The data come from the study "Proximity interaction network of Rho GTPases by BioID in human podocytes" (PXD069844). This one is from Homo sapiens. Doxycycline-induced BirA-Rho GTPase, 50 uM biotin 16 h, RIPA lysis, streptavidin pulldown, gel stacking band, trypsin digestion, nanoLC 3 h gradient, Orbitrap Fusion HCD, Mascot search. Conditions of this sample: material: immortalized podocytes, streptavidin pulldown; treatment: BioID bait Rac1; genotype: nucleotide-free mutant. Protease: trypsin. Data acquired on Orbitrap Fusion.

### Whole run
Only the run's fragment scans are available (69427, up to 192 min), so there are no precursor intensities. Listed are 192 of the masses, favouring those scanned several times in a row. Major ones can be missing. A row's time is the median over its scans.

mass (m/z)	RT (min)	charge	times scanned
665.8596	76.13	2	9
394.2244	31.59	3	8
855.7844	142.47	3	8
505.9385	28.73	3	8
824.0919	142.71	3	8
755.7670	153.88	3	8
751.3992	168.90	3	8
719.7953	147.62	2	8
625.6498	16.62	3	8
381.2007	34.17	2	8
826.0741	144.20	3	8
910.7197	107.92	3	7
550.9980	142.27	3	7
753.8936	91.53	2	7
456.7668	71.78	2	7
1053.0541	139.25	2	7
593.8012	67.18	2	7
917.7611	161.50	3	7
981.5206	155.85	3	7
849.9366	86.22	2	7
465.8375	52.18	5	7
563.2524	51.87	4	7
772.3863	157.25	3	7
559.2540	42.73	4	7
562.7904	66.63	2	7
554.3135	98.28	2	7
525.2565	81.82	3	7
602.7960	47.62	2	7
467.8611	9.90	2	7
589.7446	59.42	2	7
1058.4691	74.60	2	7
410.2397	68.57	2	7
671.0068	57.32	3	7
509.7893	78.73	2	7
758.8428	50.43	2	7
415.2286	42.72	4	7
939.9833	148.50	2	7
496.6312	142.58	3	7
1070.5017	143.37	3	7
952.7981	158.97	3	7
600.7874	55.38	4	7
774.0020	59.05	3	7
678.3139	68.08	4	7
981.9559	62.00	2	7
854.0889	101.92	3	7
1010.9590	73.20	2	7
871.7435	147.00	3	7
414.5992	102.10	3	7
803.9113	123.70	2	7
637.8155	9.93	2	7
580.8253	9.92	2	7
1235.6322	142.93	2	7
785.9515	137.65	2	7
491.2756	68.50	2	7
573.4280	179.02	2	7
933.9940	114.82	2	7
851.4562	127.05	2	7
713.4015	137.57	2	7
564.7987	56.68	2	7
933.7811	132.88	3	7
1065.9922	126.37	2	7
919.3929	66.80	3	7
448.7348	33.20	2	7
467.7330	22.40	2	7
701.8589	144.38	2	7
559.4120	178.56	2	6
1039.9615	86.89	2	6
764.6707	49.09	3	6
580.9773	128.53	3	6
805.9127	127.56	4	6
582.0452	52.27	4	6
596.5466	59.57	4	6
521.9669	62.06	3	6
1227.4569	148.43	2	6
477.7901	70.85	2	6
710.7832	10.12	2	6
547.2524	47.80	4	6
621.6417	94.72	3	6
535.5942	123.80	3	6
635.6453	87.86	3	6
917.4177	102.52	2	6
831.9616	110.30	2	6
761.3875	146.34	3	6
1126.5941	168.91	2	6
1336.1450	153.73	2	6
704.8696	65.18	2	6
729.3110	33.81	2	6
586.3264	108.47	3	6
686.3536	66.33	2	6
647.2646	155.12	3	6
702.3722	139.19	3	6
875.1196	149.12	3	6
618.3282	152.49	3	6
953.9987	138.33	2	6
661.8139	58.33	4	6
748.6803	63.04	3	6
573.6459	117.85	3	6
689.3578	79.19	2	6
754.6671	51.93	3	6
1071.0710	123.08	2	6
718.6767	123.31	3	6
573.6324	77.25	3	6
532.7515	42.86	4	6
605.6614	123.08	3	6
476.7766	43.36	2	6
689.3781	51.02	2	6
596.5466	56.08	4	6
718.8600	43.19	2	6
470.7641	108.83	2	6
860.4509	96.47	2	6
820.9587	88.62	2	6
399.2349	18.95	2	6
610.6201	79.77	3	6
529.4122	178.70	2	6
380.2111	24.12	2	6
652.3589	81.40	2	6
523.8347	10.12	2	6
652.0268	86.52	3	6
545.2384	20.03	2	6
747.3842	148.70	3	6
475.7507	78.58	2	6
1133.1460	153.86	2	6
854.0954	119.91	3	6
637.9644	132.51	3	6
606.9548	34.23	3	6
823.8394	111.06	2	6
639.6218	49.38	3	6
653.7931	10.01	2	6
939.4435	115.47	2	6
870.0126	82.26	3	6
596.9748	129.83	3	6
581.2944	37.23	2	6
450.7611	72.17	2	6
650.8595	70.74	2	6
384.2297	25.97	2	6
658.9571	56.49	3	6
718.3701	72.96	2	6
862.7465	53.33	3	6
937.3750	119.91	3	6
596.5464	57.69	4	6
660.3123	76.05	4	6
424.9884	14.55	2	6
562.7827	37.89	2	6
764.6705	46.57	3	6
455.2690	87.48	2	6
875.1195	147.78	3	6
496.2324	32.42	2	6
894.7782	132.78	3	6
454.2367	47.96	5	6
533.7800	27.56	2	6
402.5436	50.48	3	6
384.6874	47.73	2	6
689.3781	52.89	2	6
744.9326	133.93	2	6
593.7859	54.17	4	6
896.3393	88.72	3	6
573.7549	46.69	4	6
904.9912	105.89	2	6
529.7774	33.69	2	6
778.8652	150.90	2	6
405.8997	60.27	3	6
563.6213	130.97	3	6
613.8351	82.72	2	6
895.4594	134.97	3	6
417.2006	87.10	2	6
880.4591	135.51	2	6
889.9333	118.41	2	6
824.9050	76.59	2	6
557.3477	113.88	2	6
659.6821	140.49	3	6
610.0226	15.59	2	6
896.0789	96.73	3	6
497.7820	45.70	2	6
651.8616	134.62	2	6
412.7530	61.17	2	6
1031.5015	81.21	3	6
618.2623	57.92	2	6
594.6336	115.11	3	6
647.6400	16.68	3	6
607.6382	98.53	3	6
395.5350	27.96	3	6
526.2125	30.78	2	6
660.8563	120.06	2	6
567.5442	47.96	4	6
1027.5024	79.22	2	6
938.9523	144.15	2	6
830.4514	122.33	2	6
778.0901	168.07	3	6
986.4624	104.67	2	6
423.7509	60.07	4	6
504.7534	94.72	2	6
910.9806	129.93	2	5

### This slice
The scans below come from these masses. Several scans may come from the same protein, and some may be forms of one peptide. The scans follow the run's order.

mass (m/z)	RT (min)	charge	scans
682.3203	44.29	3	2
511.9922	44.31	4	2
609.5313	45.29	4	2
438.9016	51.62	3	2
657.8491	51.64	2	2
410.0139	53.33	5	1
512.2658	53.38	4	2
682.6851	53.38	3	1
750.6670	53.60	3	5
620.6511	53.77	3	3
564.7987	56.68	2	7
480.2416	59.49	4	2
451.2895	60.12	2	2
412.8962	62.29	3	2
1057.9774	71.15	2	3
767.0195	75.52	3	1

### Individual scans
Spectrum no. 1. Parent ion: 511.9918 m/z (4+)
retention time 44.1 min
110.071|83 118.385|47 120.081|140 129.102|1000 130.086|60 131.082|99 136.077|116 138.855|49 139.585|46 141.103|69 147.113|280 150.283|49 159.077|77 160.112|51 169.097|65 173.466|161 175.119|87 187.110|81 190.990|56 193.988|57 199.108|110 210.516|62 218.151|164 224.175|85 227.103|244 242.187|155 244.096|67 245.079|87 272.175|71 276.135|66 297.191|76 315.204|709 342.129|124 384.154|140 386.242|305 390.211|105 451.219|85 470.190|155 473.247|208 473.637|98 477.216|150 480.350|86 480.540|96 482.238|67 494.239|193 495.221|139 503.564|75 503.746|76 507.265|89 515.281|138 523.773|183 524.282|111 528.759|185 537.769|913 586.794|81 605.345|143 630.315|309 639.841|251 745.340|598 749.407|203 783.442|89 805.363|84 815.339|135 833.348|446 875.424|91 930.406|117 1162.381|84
Candidate: KLPEHPEGGEPEDDEAPAK
Estimated probability: 99%
From: Cell growth-regulating nucleolar protein (LYAR, Q9NX58)
Assigned peaks:
imm H	110.071
y_1-H2O	129.102
y_1-NH3	130.086
internal AP-CO	141.103
y_1	147.113
internal AP	169.097
internal PE-CO	199.108
y_2	218.151
b_2-H2O	224.175
internal PE	227.103
b_2	242.187
internal EGG	244.096
internal ED	245.079
y_3-H2O	297.191
y_3	315.204
internal PED	342.129
y_4	386.242
internal PEGGE	470.190
b_9++	473.247
y_9-H2O++	477.216
y_5	515.281
b_10-H2O++	528.759
b_10++	537.769
b_5	605.345
y_6	630.315
y_7	745.340

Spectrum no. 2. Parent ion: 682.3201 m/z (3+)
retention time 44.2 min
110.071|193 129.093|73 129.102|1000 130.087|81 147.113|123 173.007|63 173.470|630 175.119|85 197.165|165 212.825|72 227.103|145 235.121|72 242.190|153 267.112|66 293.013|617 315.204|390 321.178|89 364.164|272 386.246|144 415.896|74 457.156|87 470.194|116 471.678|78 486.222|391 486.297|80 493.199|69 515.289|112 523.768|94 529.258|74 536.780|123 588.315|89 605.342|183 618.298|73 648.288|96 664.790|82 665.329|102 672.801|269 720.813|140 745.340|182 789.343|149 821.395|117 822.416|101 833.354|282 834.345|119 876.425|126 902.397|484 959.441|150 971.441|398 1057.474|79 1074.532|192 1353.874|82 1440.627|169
Same neutral mass as scan 1, in a different charge state and at about the same time. The peaks in common include scan 1's b_2, b_5, y_1, y_3, y_4, y_5 and y_7.
Candidate: KLPEHPEGGEPEDDEAPAK
Estimated probability: 99%
From: Cell growth-regulating nucleolar protein (LYAR, Q9NX58)
Assigned peaks:
imm H	110.071
y_1-H2O	129.102
y_1-NH3	130.087
y_1	147.113
internal PE	227.103
internal HP	235.121
b_2	242.190
internal EH	267.112
y_3	315.204
y_7-H2O++	364.164
y_4	386.246
internal PEGGE	470.194
y_9++	486.222
y_5	515.289
b_10-NH3++	529.258
b_5-NH3	588.315
b_5	605.342
y_14++	720.813
y_7	745.340
y_15++	789.343
y_17++	902.397
y_9	971.441
b_10	1074.532
y_14	1440.627

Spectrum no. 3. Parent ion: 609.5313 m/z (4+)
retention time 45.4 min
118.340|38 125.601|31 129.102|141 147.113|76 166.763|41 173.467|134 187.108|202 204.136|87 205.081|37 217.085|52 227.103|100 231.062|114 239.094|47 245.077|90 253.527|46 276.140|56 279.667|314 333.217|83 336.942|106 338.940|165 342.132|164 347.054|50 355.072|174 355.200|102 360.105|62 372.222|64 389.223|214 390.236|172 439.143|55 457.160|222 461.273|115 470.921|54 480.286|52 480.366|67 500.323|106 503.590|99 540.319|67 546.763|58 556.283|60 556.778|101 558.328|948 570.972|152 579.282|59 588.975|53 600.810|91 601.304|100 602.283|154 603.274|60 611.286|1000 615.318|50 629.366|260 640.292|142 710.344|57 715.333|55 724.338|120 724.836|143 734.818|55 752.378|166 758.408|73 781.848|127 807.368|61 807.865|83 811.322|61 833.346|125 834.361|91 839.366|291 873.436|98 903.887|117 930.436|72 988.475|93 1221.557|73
Candidate: M(ox)KLPEHPEGGEPEDDEAPAK(cm)GK
Estimated probability: 75%
Could also be: other, probability 25%
From: Cell growth-regulating nucleolar protein (LYAR, Q9NX58), if the peptide is right
Assigned peaks:
y_1-H2O	129.102
y_1	147.113
y_2-NH3	187.108
y_2	204.136
internal ED-CO	217.085
internal PE	227.103
internal DD	231.062
internal ED	245.077
b_2	276.140
y_5++	279.667
internal PED	342.132
internal PAK(cm)	355.200
internal EDD	360.105
b_3	389.223
y_3	390.236
internal PEDD	457.160
y_4	461.273
b_10++	546.763
y_5	558.328
b_11-H2O++	602.283
b_11++	611.286
b_5	615.318
y_6	629.366
b_13-H2O++	715.333
b_13++	724.338
b_13++ isotope	724.836
b_6	752.378
y_7	758.408
b_14++	781.848
b_15++	839.366
y_8	873.436
b_16++	903.887
y_9	988.475
b_11	1221.557

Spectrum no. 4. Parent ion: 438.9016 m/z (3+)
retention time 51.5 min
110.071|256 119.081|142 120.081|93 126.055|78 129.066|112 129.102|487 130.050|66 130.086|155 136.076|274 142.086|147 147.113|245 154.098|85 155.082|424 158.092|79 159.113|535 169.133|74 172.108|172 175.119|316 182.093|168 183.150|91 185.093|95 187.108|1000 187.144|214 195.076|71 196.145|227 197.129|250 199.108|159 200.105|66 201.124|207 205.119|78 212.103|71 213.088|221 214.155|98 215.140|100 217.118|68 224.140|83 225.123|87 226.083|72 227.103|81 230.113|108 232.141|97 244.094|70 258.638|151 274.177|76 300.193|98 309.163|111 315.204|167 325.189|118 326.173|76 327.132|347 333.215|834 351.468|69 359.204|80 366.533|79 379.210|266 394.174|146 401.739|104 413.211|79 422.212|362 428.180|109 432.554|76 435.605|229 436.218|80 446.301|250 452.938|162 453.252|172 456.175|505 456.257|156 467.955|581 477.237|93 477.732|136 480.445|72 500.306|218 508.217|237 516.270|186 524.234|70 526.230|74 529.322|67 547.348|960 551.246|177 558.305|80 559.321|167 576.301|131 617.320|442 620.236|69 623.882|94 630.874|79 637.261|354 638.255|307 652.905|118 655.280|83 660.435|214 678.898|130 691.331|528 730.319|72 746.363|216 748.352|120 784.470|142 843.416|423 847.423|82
Candidate: QAPDNEITIK(cm)K
Estimated probability: 75%
Could also be: other, probability 25%
From: Cell growth-regulating nucleolar protein (LYAR, Q9NX58), if the peptide is right
Assigned peaks:
y_1-H2O	129.102
y_1-NH3	130.086
y_1	147.113
a_2	172.108
b_2-H2O	182.093
b_2	200.105
y_3-NH3++	215.140
y_4++	274.177
y_2-H2O	315.204
internal PDN	327.132
y_2	333.215
b_4-H2O	394.174
y_3	446.301
internal PDNE	456.175
b_5-H2O	508.217
b_5	526.230
y_4	547.348
y_9++	558.305
b_6-H2O	637.261
b_6	655.280
y_5	660.435

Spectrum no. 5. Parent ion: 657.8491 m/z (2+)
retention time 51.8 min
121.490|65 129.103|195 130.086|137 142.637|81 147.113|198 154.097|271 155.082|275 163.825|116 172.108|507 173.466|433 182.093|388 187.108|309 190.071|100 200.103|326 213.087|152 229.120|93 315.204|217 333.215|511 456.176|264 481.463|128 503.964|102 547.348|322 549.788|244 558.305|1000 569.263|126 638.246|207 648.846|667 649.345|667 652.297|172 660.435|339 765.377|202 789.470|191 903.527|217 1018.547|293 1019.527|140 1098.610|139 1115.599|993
Candidate: QAPDNEITIK(cm)K
Estimated probability: 75%
Could also be: other, probability 25%
From: Cell growth-regulating nucleolar protein (LYAR, Q9NX58), if the peptide is right
Assigned peaks:
y_1-H2O	129.103
y_1-NH3	130.086
y_1	147.113
a_2	172.108
b_2-H2O	182.093
b_2	200.103
internal PD	213.087
y_2-H2O	315.204
y_2	333.215
internal PDNE	456.176
y_4	547.348
y_9-NH3++	549.788
y_9++	558.305
internal PDNEI	569.263
b_6-NH3	638.246
p-H2O++	648.846
p-NH3++	649.345
y_5	660.435
y_6	789.470
y_7	903.527
y_8	1018.547
y_9	1115.599

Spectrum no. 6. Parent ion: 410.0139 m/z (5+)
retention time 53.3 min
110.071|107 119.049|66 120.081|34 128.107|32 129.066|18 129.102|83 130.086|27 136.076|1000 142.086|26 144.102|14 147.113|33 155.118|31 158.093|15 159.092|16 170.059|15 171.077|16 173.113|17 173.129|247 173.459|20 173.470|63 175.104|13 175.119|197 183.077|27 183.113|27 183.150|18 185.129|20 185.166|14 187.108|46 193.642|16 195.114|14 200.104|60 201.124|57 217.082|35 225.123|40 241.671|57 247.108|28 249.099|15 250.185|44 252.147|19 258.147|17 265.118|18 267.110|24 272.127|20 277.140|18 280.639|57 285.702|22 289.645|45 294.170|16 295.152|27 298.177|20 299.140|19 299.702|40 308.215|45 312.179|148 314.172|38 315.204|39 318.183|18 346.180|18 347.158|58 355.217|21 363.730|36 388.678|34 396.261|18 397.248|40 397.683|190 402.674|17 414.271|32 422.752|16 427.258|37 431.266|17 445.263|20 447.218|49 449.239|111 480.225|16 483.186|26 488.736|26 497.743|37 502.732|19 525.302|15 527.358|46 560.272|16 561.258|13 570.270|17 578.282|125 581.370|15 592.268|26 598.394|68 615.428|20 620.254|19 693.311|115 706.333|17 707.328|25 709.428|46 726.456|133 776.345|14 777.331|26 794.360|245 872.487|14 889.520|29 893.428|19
Candidate: K(cm)KVLAQYYTVTDEHHR
Estimated probability: 40%
Could also be: KK(cm)VLAQYYTVTDEHHR, probability 30%; other, probability 30%
From: Cell growth-regulating nucleolar protein (LYAR, Q9NX58), if the peptide is right
Assigned peaks, taking the likeliest candidate:
imm H	110.071
imm Y	136.076
y_1-NH3	158.093
internal TV-CO	173.129
y_1	175.119
internal TV-H2O	183.113
internal LA	185.129
internal AQ	200.104
internal TV	201.124
internal TD	217.082
y_3++	225.123
internal YT-H2O	247.108
internal EH-H2O	249.099
internal YT	265.118
internal EH	267.110
y_4-H2O++	280.639
y_4++	289.645
y_2-H2O	294.170
y_2-NH3	295.152
b_2-NH3	298.177
b_5++	299.702
y_2	312.179
b_2	315.204
y_5++	347.158
b_6-NH3++	355.217
b_6++	363.730
y_6-H2O++	388.678
b_3-H2O	396.261
b_3-NH3	397.248
y_6++	397.683
b_3	414.271
b_7++	445.263
y_7++	447.218
y_3	449.239
internal TDEH	483.186
y_8-H2O++	488.736
y_8++	497.743
b_4	527.358
y_4-H2O	560.272
y_4-NH3	561.258
y_9-H2O++	570.270
y_4	578.282
b_5-NH3	581.370
b_5	598.394
y_5	693.311
b_6-NH3	709.428
b_6	726.456
y_6-H2O	776.345
y_6-NH3	777.331
y_6	794.360
b_7-NH3	872.487
b_7	889.520
y_7	893.428

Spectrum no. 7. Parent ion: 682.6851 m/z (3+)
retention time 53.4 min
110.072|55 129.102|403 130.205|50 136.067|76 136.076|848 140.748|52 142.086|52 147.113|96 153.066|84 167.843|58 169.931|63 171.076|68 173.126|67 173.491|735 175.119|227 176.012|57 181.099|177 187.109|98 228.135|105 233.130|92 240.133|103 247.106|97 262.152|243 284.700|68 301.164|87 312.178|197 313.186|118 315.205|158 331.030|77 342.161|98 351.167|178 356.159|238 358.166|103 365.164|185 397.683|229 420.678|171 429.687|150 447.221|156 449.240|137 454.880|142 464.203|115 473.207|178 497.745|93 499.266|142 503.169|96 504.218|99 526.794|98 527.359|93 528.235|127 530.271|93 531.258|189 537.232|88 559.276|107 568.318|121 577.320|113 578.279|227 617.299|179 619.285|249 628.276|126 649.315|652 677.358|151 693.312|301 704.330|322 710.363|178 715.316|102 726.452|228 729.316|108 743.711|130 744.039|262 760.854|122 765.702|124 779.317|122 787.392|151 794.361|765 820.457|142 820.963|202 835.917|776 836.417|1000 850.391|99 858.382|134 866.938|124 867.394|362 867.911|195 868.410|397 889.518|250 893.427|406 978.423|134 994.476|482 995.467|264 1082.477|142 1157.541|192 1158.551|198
Candidate: KK(cm)VLAQYYTVTDEHHR
Estimated probability: 55%
Could also be: K(cm)KVLAQYYTVTDEHHR, probability 20%; other, probability 25%
From: Cell growth-regulating nucleolar protein (LYAR, Q9NX58), if the peptide is right
Assigned peaks, taking the likeliest candidate:
imm H	110.072
imm Y	136.076
y_1	175.119
y_2	312.178
b_2	315.205
y_6++	397.683
y_7++	447.221
y_3	449.240
y_8++	497.745
b_8++	526.794
b_4	527.359
b_9-H2O++	568.318
b_9++	577.320
y_4	578.279
y_5	693.312
b_6	726.452
y_6	794.361
b_7	889.518
y_7	893.427
y_8	994.476
y_9	1157.541
y_9 isotope	1158.551

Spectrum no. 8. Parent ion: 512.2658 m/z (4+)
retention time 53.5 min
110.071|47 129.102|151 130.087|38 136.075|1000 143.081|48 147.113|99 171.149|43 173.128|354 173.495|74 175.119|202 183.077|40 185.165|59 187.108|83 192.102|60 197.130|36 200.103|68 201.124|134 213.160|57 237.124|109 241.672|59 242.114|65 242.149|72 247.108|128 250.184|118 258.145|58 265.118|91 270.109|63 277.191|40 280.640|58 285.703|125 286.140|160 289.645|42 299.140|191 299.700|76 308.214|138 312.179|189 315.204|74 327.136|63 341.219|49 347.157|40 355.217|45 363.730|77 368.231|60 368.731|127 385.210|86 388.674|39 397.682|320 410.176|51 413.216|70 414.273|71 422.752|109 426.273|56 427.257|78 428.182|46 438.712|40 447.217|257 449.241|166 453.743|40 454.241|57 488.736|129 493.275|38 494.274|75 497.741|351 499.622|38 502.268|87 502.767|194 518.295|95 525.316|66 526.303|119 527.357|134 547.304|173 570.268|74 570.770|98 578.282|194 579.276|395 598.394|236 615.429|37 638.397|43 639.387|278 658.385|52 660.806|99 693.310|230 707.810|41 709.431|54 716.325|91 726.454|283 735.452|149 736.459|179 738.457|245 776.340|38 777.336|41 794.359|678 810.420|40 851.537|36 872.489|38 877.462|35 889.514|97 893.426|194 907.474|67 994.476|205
Candidate: KK(cm)VLAQYYTVTDEHHR
Estimated probability: 35%
Could also be: K(cm)KVLAQYYTVTDEHHR, probability 35%; other, probability 30%
From: Cell growth-regulating nucleolar protein (LYAR, Q9NX58), if the peptide is right
Assigned peaks, taking the likeliest candidate:
imm H	110.071
imm Y	136.075
internal TV-CO	173.128
y_1	175.119
internal VL-CO	185.165
internal AQ	200.103
internal TV	201.124
internal VL	213.160
internal YT-CO	237.124
internal YT-H2O	247.108
internal YT	265.118
y_4-H2O++	280.640
y_4++	289.645
internal YY-CO	299.140
b_5++	299.700
y_2	312.179
b_2	315.204
internal YY	327.136
y_5++	347.157
b_6-NH3++	355.217
b_6++	363.730
y_6-H2O++	388.674
y_6++	397.682
internal YYT-H2O	410.176
b_3	414.273
internal YYT	428.182
y_7++	447.217
y_3	449.241
y_8-H2O++	488.736
y_8++	497.741
b_4	527.357
y_9-H2O++	570.268
y_9-H2O++ isotope	570.770
y_4	578.282
y_9++	579.276
b_5	598.394
y_10++	660.806
y_5	693.310
b_6-NH3	709.431
y_11-NH3++	716.325
b_6	726.454
y_6-H2O	776.340
y_6-NH3	777.336
y_6	794.359
b_7-NH3	872.489
b_7	889.514
y_7	893.426
y_8	994.476

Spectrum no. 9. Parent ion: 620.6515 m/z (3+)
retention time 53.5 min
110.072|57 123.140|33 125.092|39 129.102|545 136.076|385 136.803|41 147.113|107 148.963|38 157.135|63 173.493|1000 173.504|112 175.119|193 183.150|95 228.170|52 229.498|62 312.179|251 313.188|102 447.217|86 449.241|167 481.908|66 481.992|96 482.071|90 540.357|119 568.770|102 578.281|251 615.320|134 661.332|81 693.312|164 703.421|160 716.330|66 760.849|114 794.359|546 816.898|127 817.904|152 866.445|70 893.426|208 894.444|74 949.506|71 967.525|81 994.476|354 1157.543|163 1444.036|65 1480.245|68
Candidate: KVLAQYYTVTDEHHR
Estimated probability: 99%
From: Cell growth-regulating nucleolar protein (LYAR, Q9NX58)
Assigned peaks:
imm H	110.072
imm Y	136.076
y_1	175.119
b_2	228.170
y_2	312.179
internal LAQ	313.188
y_7++	447.217
y_3	449.241
b_5	540.357
y_4	578.281
y_5	693.312
b_6	703.421
y_11-NH3++	716.330
y_6	794.359
y_13++	816.898
y_14++	866.445
y_7	893.426
b_8-H2O	949.506
b_8	967.525
y_8	994.476
y_9	1157.543

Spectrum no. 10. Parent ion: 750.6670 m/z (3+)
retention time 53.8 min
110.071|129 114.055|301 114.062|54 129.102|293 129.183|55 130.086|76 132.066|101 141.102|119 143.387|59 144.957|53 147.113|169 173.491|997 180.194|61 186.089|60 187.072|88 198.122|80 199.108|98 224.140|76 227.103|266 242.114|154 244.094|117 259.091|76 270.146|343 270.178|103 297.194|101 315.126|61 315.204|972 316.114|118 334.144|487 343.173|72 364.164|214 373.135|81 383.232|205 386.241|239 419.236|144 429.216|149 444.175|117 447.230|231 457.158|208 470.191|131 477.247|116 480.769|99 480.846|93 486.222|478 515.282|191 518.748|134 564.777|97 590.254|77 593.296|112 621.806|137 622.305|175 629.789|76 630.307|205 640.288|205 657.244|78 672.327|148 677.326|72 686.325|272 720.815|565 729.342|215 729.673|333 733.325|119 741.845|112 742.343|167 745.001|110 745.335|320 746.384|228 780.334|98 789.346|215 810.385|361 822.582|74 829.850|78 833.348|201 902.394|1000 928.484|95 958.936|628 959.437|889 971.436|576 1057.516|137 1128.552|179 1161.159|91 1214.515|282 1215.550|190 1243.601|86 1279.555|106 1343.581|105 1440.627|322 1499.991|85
Compared with scan 2, the neutral mass is about 205.04 Da heavier. Recurring here: that scan's y_5, y_7, y_9, y_9++, y_14, y_14++, y_15++ and y_17++. Shifted by that mass: scan 2's b_2 to 447.230 (b_3 here), b_5 to 810.385 (b_6 here), b_10 to 1279.555 (b_11 here).
Candidate: M(ox)K(cm)LPEHPEGGEPEDDEAPAK
Estimated probability: 75%
Could also be: other, probability 25%
From: Cell growth-regulating nucleolar protein (LYAR, Q9NX58), if the peptide is right
Assigned peaks:
imm H	110.071
y_1-H2O	129.102
y_1-NH3	130.086
y_1	147.113
internal EG	187.072
internal PE-CO	199.108
internal PE	227.103
internal EGG	244.094
b_2-CH4SO	270.146
y_3-H2O	297.194
y_3	315.204
internal DEA	316.114
b_2	334.144
y_7-H2O++	364.164
internal EGGE	373.135
b_3-CH4SO	383.232
y_4	386.241
a_3	419.236
b_3-H2O	429.216
b_3	447.230
internal PEDD	457.158
internal PEGGE	470.191
internal LPEH	477.247
y_9++	486.222
y_5	515.282
b_8++	518.748
y_6	630.307
b_11++	640.288
y_14++	720.815
p-CH4SO+++	729.342
p-CH4SO+++ isotope	729.673
p-NH3+++	745.001
y_7	745.335
b_6-CH4SO	746.384
y_15-H2O++	780.334
y_15++	789.346
b_6	810.385
y_17++	902.394
y_18++	958.936
y_18++ isotope	959.437
y_9	971.436
y_12	1214.515
b_11	1279.555
y_13	1343.581
y_14	1440.627

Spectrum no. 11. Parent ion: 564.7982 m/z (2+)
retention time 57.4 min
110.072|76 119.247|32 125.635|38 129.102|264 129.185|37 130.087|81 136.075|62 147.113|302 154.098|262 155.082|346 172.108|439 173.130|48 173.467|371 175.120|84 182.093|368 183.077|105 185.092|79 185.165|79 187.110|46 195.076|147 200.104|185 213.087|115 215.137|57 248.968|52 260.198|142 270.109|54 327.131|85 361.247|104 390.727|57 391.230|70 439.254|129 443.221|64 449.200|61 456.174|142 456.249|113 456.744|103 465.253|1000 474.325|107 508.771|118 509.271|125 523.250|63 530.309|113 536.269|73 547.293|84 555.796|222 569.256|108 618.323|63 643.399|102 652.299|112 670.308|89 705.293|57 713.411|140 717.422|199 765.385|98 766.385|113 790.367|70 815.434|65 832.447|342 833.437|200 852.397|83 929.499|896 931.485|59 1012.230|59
Candidate: QAPDNEITIK
Estimated probability: 99%
From: Cell growth-regulating nucleolar protein (LYAR, Q9NX58)
Assigned peaks:
y_1-H2O	129.102
y_1-NH3	130.087
y_1	147.113
a_2	172.108
b_2-H2O	182.093
b_2-NH3	183.077
internal PD-CO	185.092
b_2	200.104
internal PD	213.087
y_2	260.198
internal PDN	327.131
y_3	361.247
internal PDNE	456.174
y_8-H2O++	456.249
y_8-NH3++	456.744
y_8++	465.253
p-H2O++	555.796
internal PDNEI	569.256
internal PDNEIT	670.308
y_6	717.422
y_7	832.447
y_8	929.499

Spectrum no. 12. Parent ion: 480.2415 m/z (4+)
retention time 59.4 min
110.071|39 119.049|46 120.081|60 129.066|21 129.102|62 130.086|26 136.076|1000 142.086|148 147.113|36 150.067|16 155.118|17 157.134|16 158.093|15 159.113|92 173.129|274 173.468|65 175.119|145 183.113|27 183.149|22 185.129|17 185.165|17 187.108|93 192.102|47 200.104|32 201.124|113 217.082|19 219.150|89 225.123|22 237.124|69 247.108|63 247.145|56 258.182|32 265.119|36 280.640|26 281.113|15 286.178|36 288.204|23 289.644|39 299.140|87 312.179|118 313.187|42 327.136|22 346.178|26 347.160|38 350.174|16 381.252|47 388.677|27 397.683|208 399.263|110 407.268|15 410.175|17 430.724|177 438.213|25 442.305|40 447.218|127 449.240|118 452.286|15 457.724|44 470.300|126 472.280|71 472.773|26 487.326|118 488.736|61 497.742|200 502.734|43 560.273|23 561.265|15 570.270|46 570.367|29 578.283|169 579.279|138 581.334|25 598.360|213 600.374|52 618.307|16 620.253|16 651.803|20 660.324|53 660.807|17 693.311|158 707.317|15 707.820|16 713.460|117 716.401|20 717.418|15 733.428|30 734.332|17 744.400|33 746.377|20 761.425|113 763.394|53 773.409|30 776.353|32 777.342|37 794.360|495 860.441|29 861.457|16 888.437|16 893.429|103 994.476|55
Compared with scan 9, the neutral mass is about 58.00 Da heavier. Shared peaks include that scan's y_2, y_3, y_4, y_5, y_6, y_7, y_7++ and y_8. Shifted by that mass: scan 9's b_2 to 286.178, b_5 to 598.360, b_6 to 761.425.
Candidate: K(cm)VLAQYYTVTDEHHR
Estimated probability: 75%
Could also be: other, probability 25%
From: Cell growth-regulating nucleolar protein (LYAR, Q9NX58), if the peptide is right
Assigned peaks:
imm H	110.071
imm Y	136.076
internal LA-CO	157.134
y_1-NH3	158.093
a_1	159.113
internal TV-CO	173.129
y_1	175.119
internal TV-H2O	183.113
internal LA	185.129
internal AQ	200.104
internal TV	201.124
internal TD	217.082
y_3++	225.123
internal YT-CO	237.124
internal YT-H2O	247.108
a_2	258.182
internal YT	265.119
y_4-H2O++	280.640
b_2	286.178
y_4++	289.644
internal YY-CO	299.140
y_2	312.179
internal LAQ	313.187
internal YY	327.136
y_5++	347.160
b_3-H2O	381.252
y_6-H2O++	388.677
y_6++	397.683
b_3	399.263
y_7-H2O++	438.213
a_4	442.305
y_7++	447.218
y_3	449.240
b_4-H2O	452.286
b_4	470.300
y_8-H2O++	488.736
y_8++	497.742
y_4-H2O	560.273
y_9-H2O++	570.270
a_5	570.367
y_4	578.283
y_9++	579.279
b_5-NH3	581.334
b_5	598.360
y_10-H2O++	651.803
y_10++	660.807
y_5	693.311
a_6	733.428
b_6-NH3	744.400
b_6	761.425
y_6-H2O	776.353
y_6	794.360
y_7	893.429
y_8	994.476

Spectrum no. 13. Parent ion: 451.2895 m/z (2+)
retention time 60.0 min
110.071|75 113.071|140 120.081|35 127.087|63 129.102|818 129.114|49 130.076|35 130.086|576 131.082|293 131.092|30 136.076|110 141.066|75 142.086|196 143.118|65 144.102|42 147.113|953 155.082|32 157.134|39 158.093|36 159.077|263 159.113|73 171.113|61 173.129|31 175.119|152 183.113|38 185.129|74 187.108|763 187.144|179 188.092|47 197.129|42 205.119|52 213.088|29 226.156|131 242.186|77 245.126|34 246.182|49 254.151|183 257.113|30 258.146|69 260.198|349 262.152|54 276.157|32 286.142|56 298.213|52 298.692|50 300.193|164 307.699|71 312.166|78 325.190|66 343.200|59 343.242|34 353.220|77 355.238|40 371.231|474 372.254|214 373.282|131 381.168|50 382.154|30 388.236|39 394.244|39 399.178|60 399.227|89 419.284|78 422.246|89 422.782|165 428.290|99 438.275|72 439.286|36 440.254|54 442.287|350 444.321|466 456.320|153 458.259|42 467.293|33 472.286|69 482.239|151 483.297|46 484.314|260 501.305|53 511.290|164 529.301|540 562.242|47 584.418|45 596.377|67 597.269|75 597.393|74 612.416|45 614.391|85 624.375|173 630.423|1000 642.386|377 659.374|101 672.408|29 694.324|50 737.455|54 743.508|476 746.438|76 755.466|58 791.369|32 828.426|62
Candidate: GTIK(cm)AILK
Estimated probability: 75%
Could also be: other, probability 25%
From: Cell growth-regulating nucleolar protein (LYAR, Q9NX58), if the peptide is right
Assigned peaks:
y_1-H2O	129.102
y_1-NH3	130.086
a_2	131.082
b_2-H2O	141.066
y_1	147.113
internal AI-CO	157.134
b_2	159.077
internal AI	185.129
y_2-H2O	242.186
b_3-H2O	254.151
internal K(cm)A	258.146
y_2	260.198
internal AIL	298.213
internal IK(cm)	300.193
internal IK(cm)A	371.231
y_6++	372.254
y_3	373.282
y_7++	422.782
b_4-H2O	440.254
p-H2O++	442.287
y_4	444.321
b_4	458.259
internal IK(cm)AI	484.314
a_5	501.305
b_5-H2O	511.290
b_5	529.301
a_6	614.391
b_6-H2O	624.375
y_5	630.423
b_6	642.386
b_7-H2O	737.455
y_6	743.508
b_7	755.466

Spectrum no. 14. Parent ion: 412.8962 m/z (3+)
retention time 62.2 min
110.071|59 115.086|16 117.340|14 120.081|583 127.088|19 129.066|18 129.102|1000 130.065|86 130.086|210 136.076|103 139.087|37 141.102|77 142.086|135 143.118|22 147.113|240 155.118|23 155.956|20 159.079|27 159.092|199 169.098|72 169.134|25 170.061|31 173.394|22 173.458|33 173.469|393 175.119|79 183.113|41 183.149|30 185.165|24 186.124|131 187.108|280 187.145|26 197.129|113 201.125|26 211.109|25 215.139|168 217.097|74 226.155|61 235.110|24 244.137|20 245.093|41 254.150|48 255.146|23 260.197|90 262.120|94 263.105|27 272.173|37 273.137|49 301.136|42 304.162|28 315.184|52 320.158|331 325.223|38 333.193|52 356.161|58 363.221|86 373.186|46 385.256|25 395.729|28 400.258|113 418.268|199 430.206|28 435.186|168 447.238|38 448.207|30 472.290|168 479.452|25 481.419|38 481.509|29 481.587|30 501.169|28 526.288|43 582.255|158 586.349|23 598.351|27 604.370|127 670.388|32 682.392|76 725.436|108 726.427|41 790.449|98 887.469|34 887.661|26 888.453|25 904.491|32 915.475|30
Candidate: GKFNWK(cm)GTIK
Estimated probability: 75%
Could also be: other, probability 25%
From: Cell growth-regulating nucleolar protein (LYAR, Q9NX58), if the peptide is right
Assigned peaks:
imm F	120.081
y_1-H2O	129.102
y_1-NH3	130.086
y_1	147.113
imm W	159.092
b_2-NH3	169.098
b_2	186.124
y_4-NH3++	201.125
y_2	260.197
b_3-H2O	315.184
b_3	333.193
y_6++	395.729
y_4-H2O	400.258
y_4	418.268
b_4-NH3	430.206
b_4	447.238
y_8++	526.288
y_5	604.370
y_6	790.449
y_7-NH3	887.469
y_7	904.491

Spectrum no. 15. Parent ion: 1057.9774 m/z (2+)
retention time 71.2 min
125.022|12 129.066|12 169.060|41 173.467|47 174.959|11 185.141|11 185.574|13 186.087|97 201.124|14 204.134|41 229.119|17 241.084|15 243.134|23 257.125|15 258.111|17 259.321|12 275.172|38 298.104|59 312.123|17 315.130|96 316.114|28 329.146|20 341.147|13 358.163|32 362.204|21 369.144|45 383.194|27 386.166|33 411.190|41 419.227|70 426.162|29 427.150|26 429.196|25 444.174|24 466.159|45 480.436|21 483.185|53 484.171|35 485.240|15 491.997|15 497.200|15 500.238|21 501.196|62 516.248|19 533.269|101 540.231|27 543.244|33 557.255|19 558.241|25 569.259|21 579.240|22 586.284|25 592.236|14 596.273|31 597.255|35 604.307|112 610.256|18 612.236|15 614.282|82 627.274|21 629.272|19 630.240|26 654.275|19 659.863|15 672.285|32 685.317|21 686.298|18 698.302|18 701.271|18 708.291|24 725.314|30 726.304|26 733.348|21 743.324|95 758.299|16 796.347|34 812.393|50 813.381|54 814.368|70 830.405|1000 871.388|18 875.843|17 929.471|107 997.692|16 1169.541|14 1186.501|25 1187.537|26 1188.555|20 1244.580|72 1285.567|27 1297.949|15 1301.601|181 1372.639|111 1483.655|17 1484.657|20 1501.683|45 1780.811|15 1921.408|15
Candidate: GQEADLEAGGEEVPEANGSAGK
Estimated probability: 99%
From: Cell growth-regulating nucleolar protein (LYAR, Q9NX58)
Assigned peaks:
internal AG	129.066
b_2-NH3	169.060
b_2	186.087
internal DL-CO	201.124
y_2	204.134
internal DL	229.119
internal LE	243.134
internal QE	258.111
y_3	275.172
b_3-NH3	298.104
b_3	315.130
internal EAD	316.114
internal QEA	329.146
internal DLE	358.163
y_4	362.204
b_4-NH3	369.144
b_4	386.166
y_5	419.227
internal EADL	429.196
internal QEAD	444.174
b_5-H2O	483.185
b_5-NH3	484.171
b_5	501.196
y_6-NH3	516.248
y_6	533.269
a_6	586.284
b_6-H2O	596.273
b_6-NH3	597.255
y_7	604.307
b_6	614.282
b_7-H2O	725.314
b_7-NH3	726.304
y_8	733.348
b_7	743.324
b_8-H2O	796.347
y_9-H2O	812.393
y_9-NH3	813.381
b_8	814.368
y_9	830.405
b_9	871.388
y_10	929.471
y_12-H2O	1169.541
b_12	1186.501
y_13	1244.580
b_13	1285.567
y_14	1301.601
y_15	1372.639
y_16-H2O	1483.655
y_16-NH3	1484.657
y_16	1501.683

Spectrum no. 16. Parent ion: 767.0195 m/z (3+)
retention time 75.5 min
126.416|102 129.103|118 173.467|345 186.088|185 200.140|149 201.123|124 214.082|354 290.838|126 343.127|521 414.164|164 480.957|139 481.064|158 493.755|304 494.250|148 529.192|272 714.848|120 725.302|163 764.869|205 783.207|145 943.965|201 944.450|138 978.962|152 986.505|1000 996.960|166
Candidate: (fo)-GQEADLEAGGEEVPEANGSAGKR
Estimated probability: 40%
Could also be: other, probability 60%
From: Cell growth-regulating nucleolar protein (LYAR, Q9NX58), if the peptide is right
Assigned peaks:
a_2	186.088
b_2	214.082
b_3	343.127
b_4	414.164
y_10++	493.755
b_5	529.192
y_16++	764.869
y_20++	978.962
y_10	986.505

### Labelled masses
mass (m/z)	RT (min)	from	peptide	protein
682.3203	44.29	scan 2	KLPEHPEGGEPEDDEAPAK	LYAR
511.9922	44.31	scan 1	KLPEHPEGGEPEDDEAPAK	LYAR
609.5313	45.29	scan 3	M(ox)KLPEHPEGGEPEDDEAPAK(cm)GK (uncertain)	LYAR, if the peptide is right
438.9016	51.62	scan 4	QAPDNEITIK(cm)K (uncertain)	LYAR, if the peptide is right
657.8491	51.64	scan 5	QAPDNEITIK(cm)K (uncertain)	LYAR, if the peptide is right
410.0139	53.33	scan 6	K(cm)KVLAQYYTVTDEHHR (only a guess)	LYAR, if the peptide is right
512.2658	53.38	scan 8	KK(cm)VLAQYYTVTDEHHR (only a guess)	LYAR, if the peptide is right
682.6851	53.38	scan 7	KK(cm)VLAQYYTVTDEHHR (uncertain)	LYAR, if the peptide is right
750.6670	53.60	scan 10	M(ox)K(cm)LPEHPEGGEPEDDEAPAK (uncertain)	LYAR, if the peptide is right
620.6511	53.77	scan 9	KVLAQYYTVTDEHHR	LYAR
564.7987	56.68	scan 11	QAPDNEITIK	LYAR
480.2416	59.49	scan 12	K(cm)VLAQYYTVTDEHHR (uncertain)	LYAR, if the peptide is right
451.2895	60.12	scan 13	GTIK(cm)AILK (uncertain)	LYAR, if the peptide is right
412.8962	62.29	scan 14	GKFNWK(cm)GTIK (uncertain)	LYAR, if the peptide is right
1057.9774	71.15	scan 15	GQEADLEAGGEEVPEANGSAGK	LYAR
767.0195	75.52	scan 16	(fo)-GQEADLEAGGEEVPEANGSAGKR (only a guess)	LYAR, if the peptide is right

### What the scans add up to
- Scans 1, 2, 9, 11 and 15: 4 peptides of Cell growth-regulating nucleolar protein (LYAR, Q9NX58). These scans cover residues 226-247, 288-306, 321-330 and 335-349 of its 379 residues. Scans 3, 4, 5, 6, 7, 8, 10, 12, 13, 14 and 16 may belong here too.